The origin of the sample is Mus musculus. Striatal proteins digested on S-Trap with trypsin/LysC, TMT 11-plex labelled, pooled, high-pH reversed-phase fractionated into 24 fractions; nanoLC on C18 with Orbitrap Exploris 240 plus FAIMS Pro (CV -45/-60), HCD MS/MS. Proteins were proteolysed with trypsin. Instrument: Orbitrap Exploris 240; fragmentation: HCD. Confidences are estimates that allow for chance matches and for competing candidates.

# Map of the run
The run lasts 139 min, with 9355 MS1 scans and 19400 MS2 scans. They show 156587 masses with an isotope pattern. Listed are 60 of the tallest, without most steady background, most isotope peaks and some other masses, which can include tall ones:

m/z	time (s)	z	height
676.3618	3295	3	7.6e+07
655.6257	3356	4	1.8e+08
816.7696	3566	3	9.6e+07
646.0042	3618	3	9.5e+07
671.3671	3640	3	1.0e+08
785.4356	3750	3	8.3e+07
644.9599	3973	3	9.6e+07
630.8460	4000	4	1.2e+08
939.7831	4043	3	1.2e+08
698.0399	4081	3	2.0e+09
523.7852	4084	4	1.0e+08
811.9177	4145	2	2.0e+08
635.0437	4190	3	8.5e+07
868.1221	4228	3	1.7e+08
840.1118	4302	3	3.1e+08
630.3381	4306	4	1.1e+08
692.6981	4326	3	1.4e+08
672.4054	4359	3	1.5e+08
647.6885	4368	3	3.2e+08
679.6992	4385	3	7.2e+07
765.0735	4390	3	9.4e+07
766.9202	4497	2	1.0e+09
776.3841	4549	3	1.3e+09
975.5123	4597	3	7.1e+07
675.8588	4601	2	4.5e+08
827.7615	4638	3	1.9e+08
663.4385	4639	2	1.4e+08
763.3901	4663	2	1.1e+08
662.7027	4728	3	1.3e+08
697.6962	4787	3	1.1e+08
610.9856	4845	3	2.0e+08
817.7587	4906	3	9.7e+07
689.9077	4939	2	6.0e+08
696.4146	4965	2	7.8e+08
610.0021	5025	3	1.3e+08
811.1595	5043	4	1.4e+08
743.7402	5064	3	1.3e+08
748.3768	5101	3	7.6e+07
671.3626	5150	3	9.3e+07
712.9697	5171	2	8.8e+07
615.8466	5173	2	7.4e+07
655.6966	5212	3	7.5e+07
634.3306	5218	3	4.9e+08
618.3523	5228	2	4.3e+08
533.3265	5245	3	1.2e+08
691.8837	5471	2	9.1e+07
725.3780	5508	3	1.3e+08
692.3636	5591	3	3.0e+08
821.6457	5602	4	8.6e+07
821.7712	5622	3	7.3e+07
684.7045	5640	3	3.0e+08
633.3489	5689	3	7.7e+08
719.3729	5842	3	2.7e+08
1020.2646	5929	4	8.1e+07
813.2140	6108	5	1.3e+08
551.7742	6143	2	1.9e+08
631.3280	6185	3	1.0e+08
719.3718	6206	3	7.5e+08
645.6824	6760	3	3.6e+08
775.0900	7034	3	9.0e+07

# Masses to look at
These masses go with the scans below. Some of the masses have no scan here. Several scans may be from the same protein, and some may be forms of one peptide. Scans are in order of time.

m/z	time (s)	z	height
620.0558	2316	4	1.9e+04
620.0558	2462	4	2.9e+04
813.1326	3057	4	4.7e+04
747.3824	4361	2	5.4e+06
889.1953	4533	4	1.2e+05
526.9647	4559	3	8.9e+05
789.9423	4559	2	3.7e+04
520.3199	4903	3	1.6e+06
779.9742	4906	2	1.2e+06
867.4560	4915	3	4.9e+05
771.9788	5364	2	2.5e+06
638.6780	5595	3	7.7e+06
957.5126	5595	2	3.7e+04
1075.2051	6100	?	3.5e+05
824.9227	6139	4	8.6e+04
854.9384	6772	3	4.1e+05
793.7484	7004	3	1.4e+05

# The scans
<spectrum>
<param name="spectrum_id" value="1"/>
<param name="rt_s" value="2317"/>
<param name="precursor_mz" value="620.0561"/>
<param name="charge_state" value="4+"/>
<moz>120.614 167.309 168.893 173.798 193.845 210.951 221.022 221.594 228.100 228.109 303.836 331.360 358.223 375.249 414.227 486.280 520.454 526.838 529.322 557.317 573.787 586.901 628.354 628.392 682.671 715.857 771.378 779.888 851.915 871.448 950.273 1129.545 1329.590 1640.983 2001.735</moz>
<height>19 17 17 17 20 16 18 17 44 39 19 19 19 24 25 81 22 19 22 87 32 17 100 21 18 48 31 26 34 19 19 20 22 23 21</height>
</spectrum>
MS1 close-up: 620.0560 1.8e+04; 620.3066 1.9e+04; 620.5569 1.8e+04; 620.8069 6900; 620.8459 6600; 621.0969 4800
Shortlist: {"(+229.16)-QQAAM(+15.99)GSQGNLSAEVEQATRR": 0.90}
Source protein: V-type proton ATPase subunit G 2 (Atp6v1g2, Q9WTT4)
Peak labels: 573.787 is y10^2, 715.857 is y13^2, 779.888 is y14^2, 851.915 is y16^2, 358.223 is b1, 486.280 is b2, 557.317 is b3, 628.354 is b4, 1129.545 is y10-NH3, 771.378 is y14-NH3^2, 529.322 is a3

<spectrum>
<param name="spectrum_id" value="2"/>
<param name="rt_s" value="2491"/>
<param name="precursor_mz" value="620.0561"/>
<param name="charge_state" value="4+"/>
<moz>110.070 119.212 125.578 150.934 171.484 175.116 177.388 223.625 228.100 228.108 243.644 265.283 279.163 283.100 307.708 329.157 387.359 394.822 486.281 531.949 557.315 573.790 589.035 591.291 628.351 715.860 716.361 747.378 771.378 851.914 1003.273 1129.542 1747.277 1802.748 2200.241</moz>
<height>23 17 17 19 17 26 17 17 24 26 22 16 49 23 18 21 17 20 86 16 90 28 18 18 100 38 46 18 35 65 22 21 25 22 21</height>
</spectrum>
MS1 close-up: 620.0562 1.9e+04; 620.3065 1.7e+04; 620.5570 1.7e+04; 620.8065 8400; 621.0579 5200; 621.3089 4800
Same precursor as scan 1, but 3 min later. Shared peaks include scan 1's b2, b3, b4, y10^2, y13^2 and y16^2.
Shortlist: {"(+229.16)-QQAAM(+15.99)GSQGNLSAEVEQATRR": 0.90}
Source protein: V-type proton ATPase subunit G 2 (Atp6v1g2, Q9WTT4)
Peak labels: 175.116 is y1, 573.790 is y10^2, 715.860 is y13^2, 851.914 is y16^2, 486.281 is b2, 557.315 is b3, 628.351 is b4, 1129.542 is y10-NH3, 771.378 is y14-NH3^2, 716.361 is y13^2 13C

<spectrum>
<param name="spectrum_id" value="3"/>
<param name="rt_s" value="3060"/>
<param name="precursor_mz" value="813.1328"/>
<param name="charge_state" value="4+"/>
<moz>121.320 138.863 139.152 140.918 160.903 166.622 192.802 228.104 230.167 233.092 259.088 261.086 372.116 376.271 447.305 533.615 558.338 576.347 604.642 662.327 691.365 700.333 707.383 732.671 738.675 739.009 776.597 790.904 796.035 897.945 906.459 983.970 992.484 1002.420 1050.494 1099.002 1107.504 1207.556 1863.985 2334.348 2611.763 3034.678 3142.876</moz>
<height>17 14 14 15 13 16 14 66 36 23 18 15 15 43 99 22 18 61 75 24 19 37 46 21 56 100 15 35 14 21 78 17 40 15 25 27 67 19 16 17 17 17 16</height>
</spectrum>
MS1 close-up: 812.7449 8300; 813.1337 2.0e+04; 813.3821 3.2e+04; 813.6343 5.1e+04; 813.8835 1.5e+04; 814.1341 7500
Shortlist: {"(+229.16)-QLERLERENAEVDGDDDAEEMEAK(+229.16)": 0.90}
Source protein: Eukaryotic translation initiation factor 2 subunit 1 (Eif2s1, Q6ZWX6)
Peak labels: 376.271 is y1, 447.305 is y2, 576.347 is y3, 707.383 is y4, 906.459 is b13^2, 604.642 is b13^3, 992.484 is b15^2, 700.333 is b16^3, 1107.504 is b17^2, 738.675 is b17^3, 1207.556 is b19^2, 558.338 is y3-H2O, 790.904 is b11-NH3^2, 897.945 is b13-NH3^2, 983.970 is b15-NH3^2, 1099.002 is b17-NH3^2, 233.092 is int EM-CO, 259.088 is int EE, 261.086 is int EM, 230.167 is intact tag, 739.009 is b17^3 13C

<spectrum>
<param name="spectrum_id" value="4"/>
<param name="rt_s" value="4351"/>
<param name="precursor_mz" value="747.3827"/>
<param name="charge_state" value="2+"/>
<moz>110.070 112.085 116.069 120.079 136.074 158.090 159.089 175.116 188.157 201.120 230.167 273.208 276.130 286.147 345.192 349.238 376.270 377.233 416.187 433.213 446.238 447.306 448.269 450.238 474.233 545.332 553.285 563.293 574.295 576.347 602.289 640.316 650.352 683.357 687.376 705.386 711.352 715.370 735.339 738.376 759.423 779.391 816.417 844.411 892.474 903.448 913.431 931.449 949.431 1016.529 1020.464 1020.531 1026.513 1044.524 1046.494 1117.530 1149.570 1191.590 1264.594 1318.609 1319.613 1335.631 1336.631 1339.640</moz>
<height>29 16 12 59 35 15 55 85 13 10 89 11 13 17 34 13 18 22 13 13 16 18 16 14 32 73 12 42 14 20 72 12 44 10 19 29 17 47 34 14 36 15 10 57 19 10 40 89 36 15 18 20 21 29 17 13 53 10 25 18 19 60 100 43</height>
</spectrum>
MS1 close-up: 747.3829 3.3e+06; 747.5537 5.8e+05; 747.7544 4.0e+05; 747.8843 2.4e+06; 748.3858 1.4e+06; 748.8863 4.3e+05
Shortlist: {"(+229.16)-DEQLESLFQR": 0.99}
Source protein: Eukaryotic translation initiation factor 2 subunit 1 (Eif2s1, Q6ZWX6)
Peak labels: 175.116 is y1, 450.238 is y3, 650.352 is y5, 779.391 is y6, 892.474 is y7, 1020.531 is y8, 1149.570 is y9, 345.192 is b1, 474.233 is b2, 602.289 is b3, 715.370 is b4, 844.411 is b5, 931.449 is b6, 1044.524 is b7, 1191.590 is b8, 158.090 is y1-NH3, 286.147 is y2-NH3, 433.213 is y3-NH3, 913.431 is b6-H2O, 1026.513 is b7-H2O, 446.238 is a2, 574.295 is a3, 687.376 is a4, 816.417 is a5, 903.448 is a6, 1016.529 is a7, 738.376 is precursor-H2O^2, 201.120 is int SL, 276.130 is int FQ, 112.085 is immonium R-NH3, 120.079 is immonium F, 230.167 is intact tag
Probably mixed in: (+229.16)-HGESAWNLENRFSGWYDADLSPAGHEEAK(+229.16) (5+), giving 376.270 is y1, 447.306 is y2, 553.285 is b3, 576.347 is y3, 640.316 is b4, 705.386 is y4, 711.352 is b5

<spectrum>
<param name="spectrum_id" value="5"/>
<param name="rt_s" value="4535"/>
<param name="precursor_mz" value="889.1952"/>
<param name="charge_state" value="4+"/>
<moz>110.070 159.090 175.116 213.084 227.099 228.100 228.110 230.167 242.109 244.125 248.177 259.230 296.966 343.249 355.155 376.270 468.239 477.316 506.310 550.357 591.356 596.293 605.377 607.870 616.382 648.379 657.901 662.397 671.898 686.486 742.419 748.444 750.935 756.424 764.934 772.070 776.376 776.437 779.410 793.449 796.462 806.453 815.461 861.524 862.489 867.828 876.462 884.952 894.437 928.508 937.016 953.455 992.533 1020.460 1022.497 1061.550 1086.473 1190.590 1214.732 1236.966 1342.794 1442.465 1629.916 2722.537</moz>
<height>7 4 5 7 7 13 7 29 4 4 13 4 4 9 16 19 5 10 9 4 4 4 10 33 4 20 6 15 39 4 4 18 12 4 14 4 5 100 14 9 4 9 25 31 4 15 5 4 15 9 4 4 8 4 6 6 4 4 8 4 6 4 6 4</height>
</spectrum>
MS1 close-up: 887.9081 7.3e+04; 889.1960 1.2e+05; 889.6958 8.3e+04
Shortlist: {"(+229.16)-VK(+229.16)SVNLDQWTPEQIQC(+57.02)M(+15.99)QDMGNTK(+229.16)": 0.99}
Source protein: Stromal membrane-associated protein 1 (Smap1, Q91VZ6)
Peak labels: 376.270 is y1, 477.316 is y2, 591.356 is y3, 648.379 is y4, 779.410 is y5, 894.437 is y6, 1022.497 is y7, 686.486 is b2, 550.357 is b6^2, 1214.732 is b7, 607.870 is b7^2, 1342.794 is b8, 671.898 is b8^2, 764.934 is b9^2, 1629.916 is b10, 815.461 is b10^2, 928.508 is b12^2, 992.533 is b13^2, 756.424 is b9-NH3^2, 806.453 is b10-H2O^2, 355.155 is int PEQ, 468.239 is int PEQI, 596.293 is int PEQIQ, 159.090 is immonium W, 230.167 is intact tag

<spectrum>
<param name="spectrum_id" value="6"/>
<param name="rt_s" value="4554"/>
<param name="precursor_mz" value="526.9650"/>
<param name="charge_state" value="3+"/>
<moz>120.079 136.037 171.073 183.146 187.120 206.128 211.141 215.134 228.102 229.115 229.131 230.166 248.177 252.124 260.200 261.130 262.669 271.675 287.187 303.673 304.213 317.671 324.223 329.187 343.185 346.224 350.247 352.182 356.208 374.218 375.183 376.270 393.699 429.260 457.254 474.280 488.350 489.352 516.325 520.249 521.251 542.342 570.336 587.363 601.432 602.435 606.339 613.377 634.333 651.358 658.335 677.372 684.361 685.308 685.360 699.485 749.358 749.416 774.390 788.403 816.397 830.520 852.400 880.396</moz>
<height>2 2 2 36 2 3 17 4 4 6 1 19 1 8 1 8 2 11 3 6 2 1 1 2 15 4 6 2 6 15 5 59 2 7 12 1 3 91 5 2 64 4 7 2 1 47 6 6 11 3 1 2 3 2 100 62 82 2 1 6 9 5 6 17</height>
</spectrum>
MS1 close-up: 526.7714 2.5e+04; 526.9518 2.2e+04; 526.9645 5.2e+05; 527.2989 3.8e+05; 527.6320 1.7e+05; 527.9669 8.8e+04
Shortlist: {"(+229.16)-GSM(+15.99)IDMPLLK(+229.16)": 0.99}
Source protein: Citramalyl-CoA lyase, mitochondrial (Clybl, Q8R4N0)
Peak labels: 376.270 is y1, 489.352 is y2, 602.435 is y3, 699.485 is y4, 350.247 is y4^2, 830.520 is y5, 287.187 is b1, 374.218 is b2, 521.251 is b3, 634.333 is b4, 749.358 is b5, 880.396 is b6, 356.208 is b2-H2O, 457.254 is b3-CH4SO, 570.336 is b4-CH4SO, 685.360 is b5-CH4SO, 816.397 is b6-CH4SO, 346.224 is a2, 606.339 is a4, 852.400 is a6, 183.146 is int PL-CO, 211.141 is int PL, 229.115 is int ID, 324.223 is int PLL, 230.166 is intact tag

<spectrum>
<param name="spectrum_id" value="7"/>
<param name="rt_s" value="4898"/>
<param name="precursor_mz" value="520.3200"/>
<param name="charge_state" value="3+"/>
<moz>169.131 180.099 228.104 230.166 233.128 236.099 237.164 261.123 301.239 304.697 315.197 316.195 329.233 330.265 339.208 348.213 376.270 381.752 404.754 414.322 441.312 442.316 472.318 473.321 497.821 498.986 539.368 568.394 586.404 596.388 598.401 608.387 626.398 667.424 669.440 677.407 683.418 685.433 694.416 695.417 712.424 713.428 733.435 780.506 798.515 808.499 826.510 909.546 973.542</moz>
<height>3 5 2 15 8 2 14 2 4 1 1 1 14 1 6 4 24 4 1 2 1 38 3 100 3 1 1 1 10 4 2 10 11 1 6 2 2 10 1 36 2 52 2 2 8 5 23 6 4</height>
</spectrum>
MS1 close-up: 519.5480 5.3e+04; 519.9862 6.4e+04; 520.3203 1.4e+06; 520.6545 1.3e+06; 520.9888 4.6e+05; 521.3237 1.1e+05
Shortlist: {"(+229.16)-VLPSSLM(+15.99)LPK(+229.16)": 0.99}
Source protein: Citramalyl-CoA lyase, mitochondrial (Clybl, Q8R4N0)
Peak labels: 376.270 is y1, 473.321 is y2, 237.164 is y2^2, 586.404 is y3, 733.435 is y4, 329.233 is b1, 442.316 is b2, 539.368 is b3, 626.398 is b4, 713.428 is b5, 826.510 is b6, 973.542 is b7, 568.394 is y3-H2O, 669.440 is y4-CH4SO, 608.387 is b4-H2O, 695.417 is b5-H2O, 808.499 is b6-H2O, 909.546 is b7-CH4SO, 301.239 is a1, 414.322 is a2, 598.401 is a4, 685.433 is a5, 798.515 is a6, 498.986 is precursor-CH4SO^3, 233.128 is int LM(+15.99)-CO, 261.123 is int LM(+15.99), 230.166 is intact tag

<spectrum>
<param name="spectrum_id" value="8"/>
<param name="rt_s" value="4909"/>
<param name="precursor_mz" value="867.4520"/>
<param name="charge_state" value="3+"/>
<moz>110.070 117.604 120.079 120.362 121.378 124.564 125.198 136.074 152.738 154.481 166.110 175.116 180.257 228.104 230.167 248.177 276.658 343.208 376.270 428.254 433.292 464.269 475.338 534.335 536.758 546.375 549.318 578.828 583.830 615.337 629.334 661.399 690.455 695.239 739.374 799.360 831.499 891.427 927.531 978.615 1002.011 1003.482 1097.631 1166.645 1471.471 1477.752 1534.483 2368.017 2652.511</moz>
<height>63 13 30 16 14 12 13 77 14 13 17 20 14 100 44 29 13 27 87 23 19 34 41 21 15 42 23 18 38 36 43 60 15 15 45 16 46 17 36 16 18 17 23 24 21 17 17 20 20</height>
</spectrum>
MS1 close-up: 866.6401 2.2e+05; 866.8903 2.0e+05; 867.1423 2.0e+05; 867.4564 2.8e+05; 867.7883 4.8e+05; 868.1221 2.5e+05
Shortlist: {"(+229.16)-IRADIEVAC(+57.02)YGYEGIDAVK(+229.16)": 0.99}
Source protein: Eukaryotic translation initiation factor 2 subunit 1 (Eif2s1, Q6ZWX6)
Peak labels: 376.270 is y1, 475.338 is y2, 546.375 is y3, 661.399 is y4, 831.499 is y6, 343.208 is b4^2, 927.531 is b6, 464.269 is b6^2, 1097.631 is b8, 549.318 is b8^2, 629.334 is b9^2, 1477.752 is b11, 739.374 is b11^2, 136.074 is immonium Y, 230.167 is intact tag

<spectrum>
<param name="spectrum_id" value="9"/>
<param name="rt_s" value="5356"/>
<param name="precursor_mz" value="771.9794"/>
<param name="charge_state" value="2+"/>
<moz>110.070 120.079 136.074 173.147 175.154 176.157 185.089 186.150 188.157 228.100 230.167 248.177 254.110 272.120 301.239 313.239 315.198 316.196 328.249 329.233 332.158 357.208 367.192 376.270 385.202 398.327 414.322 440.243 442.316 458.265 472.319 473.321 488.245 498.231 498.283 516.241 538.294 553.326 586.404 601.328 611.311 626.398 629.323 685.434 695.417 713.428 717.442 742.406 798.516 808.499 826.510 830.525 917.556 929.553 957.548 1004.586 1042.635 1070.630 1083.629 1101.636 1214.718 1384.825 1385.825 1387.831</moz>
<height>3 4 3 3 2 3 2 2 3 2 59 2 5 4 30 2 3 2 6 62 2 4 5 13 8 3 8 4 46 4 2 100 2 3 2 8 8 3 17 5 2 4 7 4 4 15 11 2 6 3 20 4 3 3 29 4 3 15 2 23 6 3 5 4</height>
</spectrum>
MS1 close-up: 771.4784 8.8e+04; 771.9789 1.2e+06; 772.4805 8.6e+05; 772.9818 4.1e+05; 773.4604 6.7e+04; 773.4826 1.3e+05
Relative to scan 7, this peptide measures about 15.99 Da lighter. Shared peaks include scan 7's b1, b2, b4, b5, b6, y1, y2 and y3. Moved by the same mass: that scan's b7 to 957.548, y4 to 717.442.
Shortlist: {"(+229.16)-VLPSSLMLPK(+229.16)": 0.99}
Source protein: Citramalyl-CoA lyase, mitochondrial (Clybl, Q8R4N0)
Peak labels: 376.270 is y1, 473.321 is y2, 586.404 is y3, 717.442 is y4, 830.525 is y5, 917.556 is y6, 1004.586 is y7, 1101.636 is y8, 1214.718 is y9, 329.233 is b1, 442.316 is b2, 626.398 is b4, 713.428 is b5, 826.510 is b6, 957.548 is b7, 1070.630 is b8, 1083.629 is y8-H2O, 695.417 is b5-H2O, 808.499 is b6-H2O, 301.239 is a1, 414.322 is a2, 685.434 is a5, 798.516 is a6, 929.553 is a7, 1042.635 is a8, 185.089 is int PS, 254.110 is int PSS-H2O, 272.120 is int PSS, 332.158 is int SLM, 385.202 is int LPSS, 516.241 is int PSSLM, 629.323 is int PSSLML, 230.167 is intact tag

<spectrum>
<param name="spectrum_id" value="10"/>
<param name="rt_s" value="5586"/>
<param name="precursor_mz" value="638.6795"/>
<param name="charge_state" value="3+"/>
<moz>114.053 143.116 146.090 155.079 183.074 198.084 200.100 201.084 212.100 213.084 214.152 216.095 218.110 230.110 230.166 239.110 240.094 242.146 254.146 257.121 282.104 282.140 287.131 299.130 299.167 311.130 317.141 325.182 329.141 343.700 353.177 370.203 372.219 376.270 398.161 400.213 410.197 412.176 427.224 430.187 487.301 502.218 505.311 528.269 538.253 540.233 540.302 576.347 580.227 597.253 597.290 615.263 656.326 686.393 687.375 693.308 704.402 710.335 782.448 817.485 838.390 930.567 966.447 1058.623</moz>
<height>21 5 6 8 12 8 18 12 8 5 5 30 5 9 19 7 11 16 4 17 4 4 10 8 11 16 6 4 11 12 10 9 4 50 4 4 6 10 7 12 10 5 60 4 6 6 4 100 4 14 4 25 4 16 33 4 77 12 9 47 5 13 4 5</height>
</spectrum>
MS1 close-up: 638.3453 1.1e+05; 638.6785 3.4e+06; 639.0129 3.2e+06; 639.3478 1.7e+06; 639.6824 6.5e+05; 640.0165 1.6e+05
Shortlist: {"(+42.01)-ASQTQGIQQLLQAEK(+229.16)": 0.99}
Source protein: V-type proton ATPase subunit G 2 (Atp6v1g2, Q9WTT4)
Peak labels: 376.270 is y1, 505.311 is y2, 576.347 is y3, 704.402 is y4, 817.485 is y5, 930.567 is y6, 1058.623 is y7, 114.053 is b1, 201.084 is b2, 329.141 is b3, 430.187 is b4, 615.263 is b6, 487.301 is y2-H2O, 686.393 is y4-H2O, 687.375 is y4-NH3, 343.700 is y4-H2O^2, 183.074 is b2-H2O, 311.130 is b3-H2O, 412.176 is b4-H2O, 540.233 is b5-H2O, 597.253 is b6-H2O, 710.335 is b7-H2O, 838.390 is b8-H2O, 966.447 is b9-H2O, 198.084 is int SQ-H2O, 200.100 is int QA, 212.100 is int QT-H2O, 214.152 is int IQ-CO, 216.095 is int SQ, 230.110 is int QT, 242.146 is int IQ, 257.121 is int QQ, 287.131 is int TQG, 299.130 is int SQT-H2O, 299.167 is int QGI, 317.141 is int SQT, 370.203 is int IQQ, 400.213 is int TQGI, 427.224 is int QGIQ, 230.166 is intact tag

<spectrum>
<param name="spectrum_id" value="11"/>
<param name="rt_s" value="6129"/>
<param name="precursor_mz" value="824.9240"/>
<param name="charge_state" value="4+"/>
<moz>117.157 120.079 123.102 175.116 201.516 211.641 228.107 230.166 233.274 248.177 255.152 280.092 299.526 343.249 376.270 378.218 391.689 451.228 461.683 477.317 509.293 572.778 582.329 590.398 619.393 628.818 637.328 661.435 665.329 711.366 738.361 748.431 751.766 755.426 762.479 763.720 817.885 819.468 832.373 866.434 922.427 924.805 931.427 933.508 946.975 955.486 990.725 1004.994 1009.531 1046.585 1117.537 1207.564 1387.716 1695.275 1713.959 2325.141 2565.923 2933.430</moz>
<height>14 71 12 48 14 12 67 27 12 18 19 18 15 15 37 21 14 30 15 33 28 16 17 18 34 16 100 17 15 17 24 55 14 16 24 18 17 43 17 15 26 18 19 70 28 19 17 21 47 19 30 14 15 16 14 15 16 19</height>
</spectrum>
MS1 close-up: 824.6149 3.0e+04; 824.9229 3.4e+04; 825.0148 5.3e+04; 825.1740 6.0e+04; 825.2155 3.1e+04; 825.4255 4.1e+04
Shortlist: {"(+229.16)-LLYEANLPEN(+0.98)FRRPQTDQAVEFFIR": 0.90}
Source protein: Stromal membrane-associated protein 1 (Smap1, Q91VZ6)
Peak labels: 175.116 is y1, 582.329 is y4, 711.366 is y5, 1009.531 is y8, 955.486 is y15^2, 637.328 is y15^3, 343.249 is b1, 619.393 is b3, 748.431 is b4, 819.468 is b5, 933.508 is b6, 1046.585 is b7, 1387.716 is b10, 946.975 is y15-NH3^2, 1117.537 is y18-NH3^2, 120.079 is immonium F, 230.166 is intact tag

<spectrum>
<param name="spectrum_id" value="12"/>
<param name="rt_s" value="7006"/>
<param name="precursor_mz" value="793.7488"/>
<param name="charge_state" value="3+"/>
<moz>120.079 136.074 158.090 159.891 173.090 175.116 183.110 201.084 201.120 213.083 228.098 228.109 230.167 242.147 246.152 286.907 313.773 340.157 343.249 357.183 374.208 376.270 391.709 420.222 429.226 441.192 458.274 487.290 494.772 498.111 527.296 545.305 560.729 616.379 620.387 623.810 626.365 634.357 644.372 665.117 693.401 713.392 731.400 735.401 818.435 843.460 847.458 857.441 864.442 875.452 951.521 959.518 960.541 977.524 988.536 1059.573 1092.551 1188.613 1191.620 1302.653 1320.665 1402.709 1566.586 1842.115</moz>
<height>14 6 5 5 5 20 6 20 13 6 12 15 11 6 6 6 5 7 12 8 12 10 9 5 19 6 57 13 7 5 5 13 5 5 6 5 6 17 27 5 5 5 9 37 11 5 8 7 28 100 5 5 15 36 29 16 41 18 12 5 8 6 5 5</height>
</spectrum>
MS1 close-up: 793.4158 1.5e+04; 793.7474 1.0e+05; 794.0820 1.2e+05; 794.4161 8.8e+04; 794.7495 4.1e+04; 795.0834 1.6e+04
Shortlist: {"(+229.16)-IN(+0.98)SVSSGLAEVDLETFLQAR": 0.99}
Source protein: Citramalyl-CoA lyase, mitochondrial (Clybl, Q8R4N0)
Peak labels: 175.116 is y1, 246.152 is y2, 374.208 is y3, 487.290 is y4, 634.357 is y5, 735.401 is y6, 864.442 is y7, 977.524 is y8, 1092.551 is y9, 1191.620 is y10, 1320.665 is y11, 343.249 is b1, 458.274 is b2, 545.305 is b3, 644.372 is b4, 731.400 is b5, 818.435 is b6, 875.452 is b7, 988.536 is b8, 1059.573 is b9, 1188.613 is b10, 1402.709 is b12, 158.090 is y1-NH3, 357.183 is y3-NH3, 959.518 is y8-H2O, 1302.653 is y11-H2O, 527.296 is b3-H2O, 626.365 is b4-H2O, 713.392 is b5-H2O, 857.441 is b7-H2O, 616.379 is a4, 847.458 is a7, 960.541 is a8, 173.090 is int AE-CO, 201.084 is int AE, 242.147 is int LQ, 120.079 is immonium F, 230.167 is intact tag

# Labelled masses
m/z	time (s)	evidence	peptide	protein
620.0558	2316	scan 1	(+229.16)-QQAAM(+15.99)GSQGNLSAEVEQATRR	Atp6v1g2
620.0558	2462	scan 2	(+229.16)-QQAAM(+15.99)GSQGNLSAEVEQATRR	Atp6v1g2
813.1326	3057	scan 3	(+229.16)-QLERLERENAEVDGDDDAEEMEAK(+229.16)	Eif2s1
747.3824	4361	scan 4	(+229.16)-DEQLESLFQR	Eif2s1
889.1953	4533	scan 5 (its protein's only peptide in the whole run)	(+229.16)-VK(+229.16)SVNLDQWTPEQIQC(+57.02)M(+15.99)QDMGNTK(+229.16)	Smap1 (rests on one peptide)
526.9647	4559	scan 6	(+229.16)-GSM(+15.99)IDMPLLK(+229.16)	Clybl
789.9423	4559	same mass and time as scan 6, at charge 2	(+229.16)-GSM(+15.99)IDMPLLK(+229.16)	Clybl
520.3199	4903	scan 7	(+229.16)-VLPSSLM(+15.99)LPK(+229.16)	Clybl
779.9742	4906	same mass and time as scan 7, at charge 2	(+229.16)-VLPSSLM(+15.99)LPK(+229.16)	Clybl
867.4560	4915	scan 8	(+229.16)-IRADIEVAC(+57.02)YGYEGIDAVK(+229.16)	Eif2s1
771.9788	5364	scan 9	(+229.16)-VLPSSLMLPK(+229.16)	Clybl
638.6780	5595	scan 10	(+42.01)-ASQTQGIQQLLQAEK(+229.16)	Atp6v1g2
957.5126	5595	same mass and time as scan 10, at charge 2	(+42.01)-ASQTQGIQQLLQAEK(+229.16)	Atp6v1g2
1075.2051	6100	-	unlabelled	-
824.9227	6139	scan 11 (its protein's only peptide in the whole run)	(+229.16)-LLYEANLPEN(+0.98)FRRPQTDQAVEFFIR	Smap1 (rests on one peptide)
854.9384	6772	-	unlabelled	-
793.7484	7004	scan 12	(+229.16)-IN(+0.98)SVSSGLAEVDLETFLQAR	Clybl

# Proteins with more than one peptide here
- Scans 1, 2 and 10: 2 peptides of V-type proton ATPase subunit G 2 (Atp6v1g2, Q9WTT4). These scans cover residues 2-16 and 59-79 of its 118 residues.
- Scans 3, 4 and 8: 3 peptides of Eukaryotic translation initiation factor 2 subunit 1 (Eif2s1, Q6ZWX6). These scans cover residues 124-133, 191-209 and 289-312 of its 315 residues.
- Scans 5 and 11: 2 peptides of Stromal membrane-associated protein 1 (Smap1, Q91VZ6). These scans cover residues 70-93 and 96-120 of its 440 residues.
- Scans 6, 7, 9 and 12: 3 peptides of Citramalyl-CoA lyase, mitochondrial (Clybl, Q8R4N0). These scans cover residues 106-135 and 314-323 of its 338 residues.